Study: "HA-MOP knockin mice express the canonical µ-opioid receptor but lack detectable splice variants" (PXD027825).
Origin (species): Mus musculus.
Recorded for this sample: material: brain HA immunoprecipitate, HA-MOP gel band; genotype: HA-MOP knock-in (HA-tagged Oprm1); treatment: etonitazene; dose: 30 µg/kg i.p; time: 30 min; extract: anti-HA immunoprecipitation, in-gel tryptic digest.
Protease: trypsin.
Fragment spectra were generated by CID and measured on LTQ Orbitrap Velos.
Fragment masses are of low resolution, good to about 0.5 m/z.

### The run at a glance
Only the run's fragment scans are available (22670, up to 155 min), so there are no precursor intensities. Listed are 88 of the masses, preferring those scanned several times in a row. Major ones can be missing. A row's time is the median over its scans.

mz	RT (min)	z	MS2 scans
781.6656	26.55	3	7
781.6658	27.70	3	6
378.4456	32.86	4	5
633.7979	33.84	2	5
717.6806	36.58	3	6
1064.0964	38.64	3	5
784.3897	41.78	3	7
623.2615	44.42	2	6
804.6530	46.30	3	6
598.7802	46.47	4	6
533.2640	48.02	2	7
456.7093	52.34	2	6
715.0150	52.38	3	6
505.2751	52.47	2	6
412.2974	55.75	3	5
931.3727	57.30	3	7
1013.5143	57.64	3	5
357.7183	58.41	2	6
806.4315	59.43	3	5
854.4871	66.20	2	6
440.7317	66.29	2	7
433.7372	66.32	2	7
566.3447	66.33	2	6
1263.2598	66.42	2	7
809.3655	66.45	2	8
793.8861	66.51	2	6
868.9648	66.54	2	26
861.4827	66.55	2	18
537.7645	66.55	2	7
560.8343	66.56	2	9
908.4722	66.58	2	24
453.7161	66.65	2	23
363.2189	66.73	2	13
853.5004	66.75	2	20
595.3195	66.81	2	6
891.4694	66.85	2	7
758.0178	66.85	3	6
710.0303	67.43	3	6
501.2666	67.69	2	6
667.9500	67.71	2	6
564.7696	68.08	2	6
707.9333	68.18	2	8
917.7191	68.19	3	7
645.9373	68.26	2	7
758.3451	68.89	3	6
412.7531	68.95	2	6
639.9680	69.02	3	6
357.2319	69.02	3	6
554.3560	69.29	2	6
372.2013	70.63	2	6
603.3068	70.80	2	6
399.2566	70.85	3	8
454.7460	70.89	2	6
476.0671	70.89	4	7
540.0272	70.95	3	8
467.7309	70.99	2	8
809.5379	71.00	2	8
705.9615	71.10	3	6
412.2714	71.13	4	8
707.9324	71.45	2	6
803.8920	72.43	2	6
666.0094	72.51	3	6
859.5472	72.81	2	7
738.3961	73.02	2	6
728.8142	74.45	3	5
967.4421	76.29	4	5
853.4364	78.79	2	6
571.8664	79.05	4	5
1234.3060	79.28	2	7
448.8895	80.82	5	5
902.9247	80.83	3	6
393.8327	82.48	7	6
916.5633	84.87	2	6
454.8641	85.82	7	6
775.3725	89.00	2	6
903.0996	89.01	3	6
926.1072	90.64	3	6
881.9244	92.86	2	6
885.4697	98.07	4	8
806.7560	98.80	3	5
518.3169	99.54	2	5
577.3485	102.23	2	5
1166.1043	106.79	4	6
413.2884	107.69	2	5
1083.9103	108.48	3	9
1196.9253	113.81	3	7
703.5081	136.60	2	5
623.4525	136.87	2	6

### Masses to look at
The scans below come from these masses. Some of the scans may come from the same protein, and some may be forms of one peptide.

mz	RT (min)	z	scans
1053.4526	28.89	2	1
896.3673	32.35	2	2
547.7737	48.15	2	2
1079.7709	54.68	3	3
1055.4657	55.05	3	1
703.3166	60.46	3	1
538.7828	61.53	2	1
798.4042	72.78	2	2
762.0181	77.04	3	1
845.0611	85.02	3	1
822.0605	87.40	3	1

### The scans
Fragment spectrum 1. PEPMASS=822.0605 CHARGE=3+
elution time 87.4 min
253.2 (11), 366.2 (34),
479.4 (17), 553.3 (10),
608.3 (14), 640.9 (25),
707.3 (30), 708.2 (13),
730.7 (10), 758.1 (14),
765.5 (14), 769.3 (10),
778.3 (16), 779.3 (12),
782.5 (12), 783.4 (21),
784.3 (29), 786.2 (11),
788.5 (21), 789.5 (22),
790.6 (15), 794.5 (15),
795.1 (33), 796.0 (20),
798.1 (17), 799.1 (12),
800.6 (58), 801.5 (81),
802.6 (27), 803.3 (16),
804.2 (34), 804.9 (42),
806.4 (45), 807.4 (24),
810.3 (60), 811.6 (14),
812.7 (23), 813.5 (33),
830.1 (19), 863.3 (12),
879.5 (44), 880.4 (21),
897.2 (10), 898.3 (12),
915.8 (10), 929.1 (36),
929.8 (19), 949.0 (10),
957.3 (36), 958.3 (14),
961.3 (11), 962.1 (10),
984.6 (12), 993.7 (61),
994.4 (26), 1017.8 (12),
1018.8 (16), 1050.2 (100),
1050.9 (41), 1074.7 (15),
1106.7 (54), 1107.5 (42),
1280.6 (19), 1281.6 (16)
Possible identities: unknown

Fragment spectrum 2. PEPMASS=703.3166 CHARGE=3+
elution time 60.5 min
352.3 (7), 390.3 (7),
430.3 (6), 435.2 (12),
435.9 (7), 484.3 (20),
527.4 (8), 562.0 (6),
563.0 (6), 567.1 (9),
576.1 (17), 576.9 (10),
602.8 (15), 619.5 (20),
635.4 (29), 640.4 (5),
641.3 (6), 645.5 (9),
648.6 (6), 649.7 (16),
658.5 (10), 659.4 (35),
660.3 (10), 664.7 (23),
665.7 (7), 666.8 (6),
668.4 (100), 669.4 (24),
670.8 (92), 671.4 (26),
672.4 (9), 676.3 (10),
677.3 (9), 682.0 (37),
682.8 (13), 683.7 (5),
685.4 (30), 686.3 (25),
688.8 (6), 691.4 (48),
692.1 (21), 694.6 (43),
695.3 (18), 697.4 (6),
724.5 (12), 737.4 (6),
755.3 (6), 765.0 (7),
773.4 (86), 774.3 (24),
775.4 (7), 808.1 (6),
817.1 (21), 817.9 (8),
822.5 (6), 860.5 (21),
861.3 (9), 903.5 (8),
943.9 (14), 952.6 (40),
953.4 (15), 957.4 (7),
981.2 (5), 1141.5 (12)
Possible identities:
  M(ox)GPSSSPIPSPSPS(ph)PTDSKR (more likely than not)
  M(ox)GPSSSPIPSPSPSPTDS(ph)KR (less likely)
Localization is not certain.
Fragment assignments (best match):
- 390.3: y3 +SKR
- 484.3: y8^2+
- 576.1: y10^2+ +PS
- 668.4: y12^2+ +PS
- 817.1: y15^2+ +SPI
- 952.6: y18^2+ +PSS
- 635.4: y18^3+
- 981.2: y19^2+ +G
- 957.4: b10
- 1141.5: b12 +PS
- 685.4: y6-H2O
- 659.4: y12-H2O^2+
- 755.3: b8-H2O
- 694.6: b14-H2O^2+
- 773.4: b8 or y14^2+
- 670.8: p-H3PO4^3+

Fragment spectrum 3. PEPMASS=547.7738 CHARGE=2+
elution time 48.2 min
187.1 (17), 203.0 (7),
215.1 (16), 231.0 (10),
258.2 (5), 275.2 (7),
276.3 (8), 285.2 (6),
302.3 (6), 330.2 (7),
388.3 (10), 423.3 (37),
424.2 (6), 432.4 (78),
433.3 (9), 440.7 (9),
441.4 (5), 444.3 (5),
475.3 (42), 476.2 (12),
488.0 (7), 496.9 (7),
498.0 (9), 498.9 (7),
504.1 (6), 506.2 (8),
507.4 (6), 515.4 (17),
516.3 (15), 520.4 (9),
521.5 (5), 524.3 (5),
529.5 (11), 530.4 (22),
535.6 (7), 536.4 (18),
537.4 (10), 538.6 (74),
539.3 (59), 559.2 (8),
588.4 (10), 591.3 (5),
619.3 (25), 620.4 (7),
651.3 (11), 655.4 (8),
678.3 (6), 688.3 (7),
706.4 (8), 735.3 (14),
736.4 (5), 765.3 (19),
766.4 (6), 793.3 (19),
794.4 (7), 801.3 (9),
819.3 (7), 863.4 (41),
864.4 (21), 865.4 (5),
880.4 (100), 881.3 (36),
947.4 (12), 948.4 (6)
Possible identities:
  TEQM(ox)ISIQK selected as M+1 (more likely than not)
  TEQM(ox)ISIQ(deam)K (less likely)
Fragment assignments (best match):
- 275.2: y2 +QK
- 388.3: y3 +I
- 475.3: y4 +S
- 588.4: y5 +I
- 735.3: y6 +M(ox)
- 863.4: y7 +Q
- 432.4: y7^2+
- 496.9: y8^2+ +E
- 231.0: b2 +TE
- 506.2: b4 +QM(ox)
- 619.3: b5 +I
- 706.4: b6 +S
- 819.3: b7 +I
- 947.4: b8 +Q
- 258.2: y2-NH3
- 423.3: y7-H2O^2+
- 688.3: b6-H2O
- 801.3: b7-H2O
- 591.3: a5
- 678.3: a6
- 538.6: p-H2O^2+
- 476.2: y4 isotope
- 620.4: b5 isotope
- 736.4: y6 isotope
- 864.4: y7 isotope
- 948.4: b8 isotope

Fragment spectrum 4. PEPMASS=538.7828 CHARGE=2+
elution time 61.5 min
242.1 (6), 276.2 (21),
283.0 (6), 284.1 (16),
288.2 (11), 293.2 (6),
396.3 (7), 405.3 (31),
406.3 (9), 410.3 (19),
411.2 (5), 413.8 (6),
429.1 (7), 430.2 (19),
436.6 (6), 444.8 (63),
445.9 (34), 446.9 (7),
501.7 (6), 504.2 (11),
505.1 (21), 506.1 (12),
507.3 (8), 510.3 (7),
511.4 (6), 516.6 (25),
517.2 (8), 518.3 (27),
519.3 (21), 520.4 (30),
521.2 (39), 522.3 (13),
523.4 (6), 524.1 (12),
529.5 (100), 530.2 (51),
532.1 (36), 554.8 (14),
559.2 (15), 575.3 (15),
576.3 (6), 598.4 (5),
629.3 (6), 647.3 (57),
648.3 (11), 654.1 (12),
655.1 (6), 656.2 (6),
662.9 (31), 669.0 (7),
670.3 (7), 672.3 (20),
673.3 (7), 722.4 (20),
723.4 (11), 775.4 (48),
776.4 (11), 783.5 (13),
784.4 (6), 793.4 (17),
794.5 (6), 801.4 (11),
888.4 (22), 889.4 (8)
Possible identities:
  STLQEIETR (almost certain)
Fragment assignments:
- 276.2: y2 +TR
- 405.3: y3 +E
- 518.3: y4 +I
- 647.3: y5 +E
- 775.4: y6 +Q
- 888.4: y7 +L
- 444.8: y7^2+
- 430.2: b4
- 559.2: b5 +E
- 672.3: b6 +I
- 801.4: b7 +E
- 629.3: y5-H2O
- 284.1: b3-H2O
- 783.5: b7-H2O
- 529.5: p-H2O^2+
- 406.3: y3 isotope
- 648.3: y5 isotope
- 673.3: b6 isotope
- 776.4: y6 isotope
- 889.4: y7 isotope

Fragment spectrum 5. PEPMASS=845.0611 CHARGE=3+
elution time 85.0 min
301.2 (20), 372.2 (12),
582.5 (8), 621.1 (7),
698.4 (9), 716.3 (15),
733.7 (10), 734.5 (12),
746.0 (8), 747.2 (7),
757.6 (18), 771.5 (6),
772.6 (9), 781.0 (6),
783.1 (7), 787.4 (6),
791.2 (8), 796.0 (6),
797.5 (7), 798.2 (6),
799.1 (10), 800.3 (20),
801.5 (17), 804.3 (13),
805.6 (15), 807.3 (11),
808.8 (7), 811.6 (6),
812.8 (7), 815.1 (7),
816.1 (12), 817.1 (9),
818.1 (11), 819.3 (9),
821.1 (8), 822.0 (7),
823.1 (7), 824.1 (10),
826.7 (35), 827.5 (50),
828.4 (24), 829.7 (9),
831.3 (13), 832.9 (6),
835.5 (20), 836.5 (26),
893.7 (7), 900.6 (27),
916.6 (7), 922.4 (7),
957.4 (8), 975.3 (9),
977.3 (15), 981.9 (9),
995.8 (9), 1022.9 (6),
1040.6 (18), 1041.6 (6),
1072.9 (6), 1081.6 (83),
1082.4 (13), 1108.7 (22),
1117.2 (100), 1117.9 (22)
Possible identities:
  EEM(ox)SQLTGQN(deam)SGDVNVEINVAPGK (about even)
  EEM(ox)SQLTGQ(deam)NSGDVNVEINVAPGK (less likely)
  EEM(ox)SQLTGQNSGDVN(deam)VEINVAPGK (less likely)
Localization is not certain.
Fragment assignments (best match):
- 301.2: y3 +PGK
- 372.2: y4 +A
- 698.4: y7 +INV
- 827.5: y8 +E
- 1040.6: y10 +NV
- 757.6: y15^2+
- 900.6: y18^2+ +TGQ
- 957.4: y19^2+ +L
- 734.5: b6
- 835.5: b7 +T
- 804.3: b15^2+
- 975.3: b18^2+ +VEI
- 1081.6: b20^2+ +NV
- 1117.2: b21^2+ +A
- 716.3: b6-H2O
- 828.4: y8 isotope
- 1041.6: y10 isotope

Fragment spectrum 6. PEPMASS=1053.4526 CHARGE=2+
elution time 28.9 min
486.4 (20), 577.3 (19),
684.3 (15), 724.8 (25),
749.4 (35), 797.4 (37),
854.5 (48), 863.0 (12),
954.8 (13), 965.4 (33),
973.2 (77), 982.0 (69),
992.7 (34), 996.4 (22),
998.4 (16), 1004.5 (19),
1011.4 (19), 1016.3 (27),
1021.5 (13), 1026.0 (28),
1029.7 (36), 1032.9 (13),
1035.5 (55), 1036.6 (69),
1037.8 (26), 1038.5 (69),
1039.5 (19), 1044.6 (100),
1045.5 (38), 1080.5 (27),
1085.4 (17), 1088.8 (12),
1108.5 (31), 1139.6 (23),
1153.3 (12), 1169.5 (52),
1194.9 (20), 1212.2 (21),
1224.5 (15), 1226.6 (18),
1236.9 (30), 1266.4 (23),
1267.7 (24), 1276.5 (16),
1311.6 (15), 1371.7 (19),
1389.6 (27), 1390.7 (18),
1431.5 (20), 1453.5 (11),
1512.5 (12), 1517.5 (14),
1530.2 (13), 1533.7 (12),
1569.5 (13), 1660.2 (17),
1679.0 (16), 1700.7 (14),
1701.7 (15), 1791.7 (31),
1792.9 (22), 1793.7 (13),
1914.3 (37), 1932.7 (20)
Possible identities:
  GSR(me)GGSGGSYGGGGSGGGYGGGSGSR (less likely)
Fragment assignments:
- 577.3: y7
- 797.4: y9 +GY
- 854.5: y10 +G
- 998.4: y12 +SG
- 1169.5: y15 +GGG
- 1226.6: y16 +G
- 1389.6: y17 +Y
- 1533.7: y19 +GS
- 1791.7: y23
- 1108.5: b14
- 1700.7: b22
- 1371.7: y17-H2O
- 1080.5: a14
- 1044.6: p-H2O^2+
- 1390.7: y17 isotope
- 1701.7: b22 isotope

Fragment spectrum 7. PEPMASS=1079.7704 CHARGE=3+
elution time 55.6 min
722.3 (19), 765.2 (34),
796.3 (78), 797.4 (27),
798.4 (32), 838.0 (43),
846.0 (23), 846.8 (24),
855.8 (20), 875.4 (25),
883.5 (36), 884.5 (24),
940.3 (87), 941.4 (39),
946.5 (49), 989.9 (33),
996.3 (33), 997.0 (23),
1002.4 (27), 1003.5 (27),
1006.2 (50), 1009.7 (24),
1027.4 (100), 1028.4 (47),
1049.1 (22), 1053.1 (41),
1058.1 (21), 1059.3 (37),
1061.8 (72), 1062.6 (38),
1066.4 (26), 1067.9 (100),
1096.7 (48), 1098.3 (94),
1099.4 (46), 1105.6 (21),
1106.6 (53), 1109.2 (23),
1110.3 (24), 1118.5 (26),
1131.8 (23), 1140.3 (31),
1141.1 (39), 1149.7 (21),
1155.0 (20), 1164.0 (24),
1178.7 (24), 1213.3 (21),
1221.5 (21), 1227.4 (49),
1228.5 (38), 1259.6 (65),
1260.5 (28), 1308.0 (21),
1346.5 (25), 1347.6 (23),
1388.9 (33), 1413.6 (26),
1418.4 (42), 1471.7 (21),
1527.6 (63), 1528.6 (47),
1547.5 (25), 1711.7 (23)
Possible identities:
  GGSGGSHGGGSGFGGE(me)SGGSYGGGEEASGSGGGYGGGSGK (more likely than not)
Fragment assignments:
- 796.3: y10
- 883.5: y11 +S
- 940.3: y12 +G
- 1027.4: y13 +S
- 1098.3: y14 +A
- 1227.4: y15 +E
- 1413.6: y17 +GE
- 1527.6: y19 +GG
- 846.0: y20^2+ +Y
- 946.5: y23^2+ +GGS
- 989.9: y24^2+ +S
- 1061.8: y25^2+ +E(me)
- 1118.5: y27^2+ +GG
- 1418.4: y34^2+
- 798.4: b11
- 1002.4: b13 +GF
- 1059.3: b14 +G
- 1259.6: b16 +GE(me)
- 1346.5: b17 +S
- 1547.5: b20 +GGS
- 855.8: b21^2+ +Y
- 1006.2: b25^2+
- 1149.7: b28^2+ +EAS
- 1221.5: b30^2+ +GS
- 1388.9: b34^2+
- 722.3: y9-NH3
- 846.8: b21-H2O^2+
- 875.4: b22-H2O^2+
- 997.0: b25-H2O^2+
- 797.4: y10 isotope
- 1028.4: y13 isotope
- 1099.4: y14 isotope
- 1228.5: y15 isotope
- 1260.5: b16 isotope
- 1347.6: b17 isotope
- 1528.6: y19 isotope

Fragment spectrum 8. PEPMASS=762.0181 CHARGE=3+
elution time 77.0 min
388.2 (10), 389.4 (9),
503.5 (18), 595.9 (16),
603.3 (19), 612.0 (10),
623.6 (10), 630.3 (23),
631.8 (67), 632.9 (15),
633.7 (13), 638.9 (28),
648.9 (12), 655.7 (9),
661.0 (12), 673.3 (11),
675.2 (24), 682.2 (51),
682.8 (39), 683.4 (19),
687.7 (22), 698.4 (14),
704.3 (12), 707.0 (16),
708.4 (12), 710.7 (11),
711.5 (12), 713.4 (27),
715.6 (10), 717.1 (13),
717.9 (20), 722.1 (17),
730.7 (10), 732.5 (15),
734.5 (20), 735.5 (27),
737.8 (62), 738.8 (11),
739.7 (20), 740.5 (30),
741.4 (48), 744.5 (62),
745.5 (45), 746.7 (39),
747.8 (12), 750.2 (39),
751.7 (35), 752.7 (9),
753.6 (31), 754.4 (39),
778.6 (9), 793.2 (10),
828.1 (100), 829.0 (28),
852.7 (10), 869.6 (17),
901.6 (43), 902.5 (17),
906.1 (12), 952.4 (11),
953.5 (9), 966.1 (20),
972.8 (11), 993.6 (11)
Possible identities:
  (pyro)-QLEEM(ox)YQTGSLNLHNQSHR (almost certain)
Fragment assignments:
- 603.3: y10^2+
- 631.8: y11^2+ +G
- 682.2: y12^2+ +T
- 828.1: y14^2+ +YQ
- 901.6: y15^2+ +M(ox)
- 966.1: y16^2+ +E
- 630.3: b5
- 793.2: b6 +Y
- 753.6: b13^2+

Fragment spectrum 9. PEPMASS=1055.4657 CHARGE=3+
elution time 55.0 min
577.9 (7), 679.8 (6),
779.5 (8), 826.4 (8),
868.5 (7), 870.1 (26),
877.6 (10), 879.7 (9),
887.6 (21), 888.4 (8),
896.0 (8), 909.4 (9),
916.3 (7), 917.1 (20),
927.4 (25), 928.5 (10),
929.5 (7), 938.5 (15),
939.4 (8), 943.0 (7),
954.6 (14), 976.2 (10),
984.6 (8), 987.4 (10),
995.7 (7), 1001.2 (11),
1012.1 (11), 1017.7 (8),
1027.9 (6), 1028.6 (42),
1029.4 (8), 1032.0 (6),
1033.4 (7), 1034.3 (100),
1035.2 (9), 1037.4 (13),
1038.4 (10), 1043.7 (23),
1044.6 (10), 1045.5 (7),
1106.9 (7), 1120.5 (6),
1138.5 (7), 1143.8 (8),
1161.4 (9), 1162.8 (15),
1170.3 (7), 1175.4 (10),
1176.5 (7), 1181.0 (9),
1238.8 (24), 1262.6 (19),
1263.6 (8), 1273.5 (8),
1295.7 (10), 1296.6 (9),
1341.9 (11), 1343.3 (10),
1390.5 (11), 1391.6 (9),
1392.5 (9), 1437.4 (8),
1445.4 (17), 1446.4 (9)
Possible identities:
  TNSDSALHQSTM(ox)TPSQAESFTGGSQDAHQK (almost certain)
Fragment assignments:
- 927.4: y9
- 1028.6: y10 +T
- 1175.4: y11 +F
- 1262.6: y12 +S
- 938.5: y18^2+
- 1012.1: y19^2+ +M(ox)
- 1170.3: y22^2+ +QST
- 1238.8: y23^2+ +H
- 826.4: b8
- 954.6: b9 +Q
- 1390.5: b13
- 995.7: b19^2+
- 1341.9: b26^2+
- 909.4: y9-H2O
- 943.0: b18-H2O^2+
- 928.5: y9 isotope
- 1029.4: y10 isotope
- 1263.6: y12 isotope

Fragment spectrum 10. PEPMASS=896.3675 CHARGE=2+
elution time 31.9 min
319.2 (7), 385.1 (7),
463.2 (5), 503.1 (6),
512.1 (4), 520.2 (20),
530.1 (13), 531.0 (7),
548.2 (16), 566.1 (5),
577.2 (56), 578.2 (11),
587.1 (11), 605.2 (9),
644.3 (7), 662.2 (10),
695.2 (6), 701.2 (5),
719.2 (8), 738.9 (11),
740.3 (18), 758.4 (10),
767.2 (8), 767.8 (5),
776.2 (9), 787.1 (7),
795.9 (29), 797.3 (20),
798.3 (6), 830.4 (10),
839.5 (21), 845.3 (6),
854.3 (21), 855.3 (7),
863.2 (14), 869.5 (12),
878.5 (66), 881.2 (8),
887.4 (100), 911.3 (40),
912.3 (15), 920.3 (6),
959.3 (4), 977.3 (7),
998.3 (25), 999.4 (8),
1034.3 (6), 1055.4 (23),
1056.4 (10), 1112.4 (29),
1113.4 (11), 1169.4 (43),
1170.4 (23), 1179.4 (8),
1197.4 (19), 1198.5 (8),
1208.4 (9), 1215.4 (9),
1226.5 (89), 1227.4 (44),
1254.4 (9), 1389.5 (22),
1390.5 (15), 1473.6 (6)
Possible identities:
  GGSGGSYGGGGSGGGYGGGSGSR (almost certain)
Fragment assignments:
- 319.2: y3 +GSR
- 463.2: y5 +GS
- 520.2: y6 +G
- 577.2: y7 +G
- 740.3: y8 +Y
- 797.3: y9 +G
- 854.3: y10 +G
- 911.3: y11 +G
- 998.3: y12 +S
- 1055.4: y13 +G
- 1112.4: y14 +G
- 1169.4: y15 +G
- 1226.5: y16 +G
- 1389.5: y17 +Y
- 695.2: y17^2+
- 738.9: y18^2+ +S
- 767.2: y19^2+ +G
- 795.9: y20^2+ +G
- 839.5: y21^2+ +S
- 566.1: b7
- 881.2: b12
- 1215.4: b16
- 1473.6: b20
- 503.1: y6-NH3
- 1208.4: y16-H2O
- 758.4: y19-H2O^2+
- 830.4: y21-H2O^2+
- 385.1: b6-H2O
- 548.2: b7-H2O
- 605.2: b8-H2O
- 662.2: b9-H2O
- 719.2: b10-H2O
- 776.2: b11-H2O
- 863.2: b12-H2O
- 920.3: b13-H2O
- 977.3: b14-H2O
- 1034.3: b15-H2O
- 1197.4: b16-H2O
- 1254.4: b17-H2O
- 887.4: p-H2O^2+
- 578.2: y7 isotope
- 798.3: y9 isotope
- 855.3: y10 isotope
- 912.3: y11 isotope
- 999.4: y12 isotope
- 1056.4: y13 isotope
- 1113.4: y14 isotope
- 1170.4: y15 isotope
- 1198.5: b16-H2O isotope
- 1227.4: y16 isotope
- 1390.5: y17 isotope

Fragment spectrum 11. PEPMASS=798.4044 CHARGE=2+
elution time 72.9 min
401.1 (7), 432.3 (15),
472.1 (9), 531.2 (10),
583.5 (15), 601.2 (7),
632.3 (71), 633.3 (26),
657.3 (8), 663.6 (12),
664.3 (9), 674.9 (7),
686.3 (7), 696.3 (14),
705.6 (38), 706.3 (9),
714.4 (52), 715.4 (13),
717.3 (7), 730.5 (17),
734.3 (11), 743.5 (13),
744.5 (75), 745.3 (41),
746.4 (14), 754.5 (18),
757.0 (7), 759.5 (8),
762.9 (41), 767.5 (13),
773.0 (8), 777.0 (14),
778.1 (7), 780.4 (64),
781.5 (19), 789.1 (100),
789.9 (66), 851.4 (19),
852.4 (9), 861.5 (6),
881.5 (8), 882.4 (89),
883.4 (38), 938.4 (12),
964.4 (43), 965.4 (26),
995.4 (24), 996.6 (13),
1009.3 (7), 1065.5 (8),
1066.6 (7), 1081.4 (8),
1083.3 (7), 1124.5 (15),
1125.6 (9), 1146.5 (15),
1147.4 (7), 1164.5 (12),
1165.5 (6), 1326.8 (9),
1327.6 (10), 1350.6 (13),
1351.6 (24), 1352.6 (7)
Possible identities:
  APTSDEIHITVGEAR (almost certain)
Fragment assignments:
- 432.3: y4
- 531.2: y5 +V
- 632.3: y6 +T
- 745.3: y7 +I
- 882.4: y8 +H
- 995.4: y9 +I
- 1124.5: y10 +E
- 664.3: y12^2+ +SD
- 714.4: y13^2+ +T
- 762.9: y14^2+ +P
- 472.1: b5
- 601.2: b6 +E
- 851.4: b8 +IH
- 964.4: b9 +I
- 1065.5: b10 +T
- 1164.5: b11 +V
- 1350.6: b13 +GE
- 696.3: b7-H2O
- 1146.5: b11-H2O
- 686.3: a7
- 789.1: p-H2O^2+
- 633.3: y6 isotope
- 746.4: y7 isotope
- 852.4: b8 isotope
- 883.4: y8 isotope
- 965.4: b9 isotope
- 996.6: y9 isotope
- 1066.6: b10 isotope
- 1125.6: y10 isotope
- 1147.4: b11-H2O isotope
- 1165.5: b11 isotope

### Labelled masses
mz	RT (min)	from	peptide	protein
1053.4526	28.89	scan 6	GSR(me)GGSGGSYGGGGSGGGYGGGSGSR (only a guess)	KRT9 of Homo sapiens (or a close relative), a contaminant, if the peptide is right
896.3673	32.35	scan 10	GGSGGSYGGGGSGGGYGGGSGSR	KRT9 of Homo sapiens (or a close relative), a contaminant
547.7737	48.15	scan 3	TEQM(ox)ISIQK selected as M+1 (modification uncertain)	Ngef
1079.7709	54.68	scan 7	GGSGGSHGGGSGFGGE(me)SGGSYGGGEEASGSGGGYGGGSGK (uncertain)	KRT9 of Homo sapiens (or a close relative), a contaminant, if the peptide is right
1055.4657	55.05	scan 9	TNSDSALHQSTM(ox)TPSQAESFTGGSQDAHQK	Crtc1
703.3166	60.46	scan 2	M(ox)GPSSSPIPSPSPS(ph)PTDSKR (site uncertain)	Prkcg
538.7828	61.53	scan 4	STLQEIETR	Ngef
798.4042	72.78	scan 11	APTSDEIHITVGEAR	Prkcg
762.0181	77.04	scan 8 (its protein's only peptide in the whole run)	(pyro)-QLEEM(ox)YQTGSLNLHNQSHR	Pde10a (rests on one peptide)
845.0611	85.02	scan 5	EEM(ox)SQLTGQN(deam)SGDVNVEINVAPGK (uncertain)	KRT9 of Homo sapiens (or a close relative), a contaminant, if the peptide is right
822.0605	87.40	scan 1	unassigned	-

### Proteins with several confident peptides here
- Scans 2 and 11: 2 peptides of Protein kinase C gamma type (Prkcg, P63318). These scans cover residues 167-181 and 317-336 of its 697 residues.
- Scans 3 and 4: 2 peptides of Ephexin-1 (Ngef, Q8CHT1). These scans cover residues 184-192 and 464-472 of its 710 residues.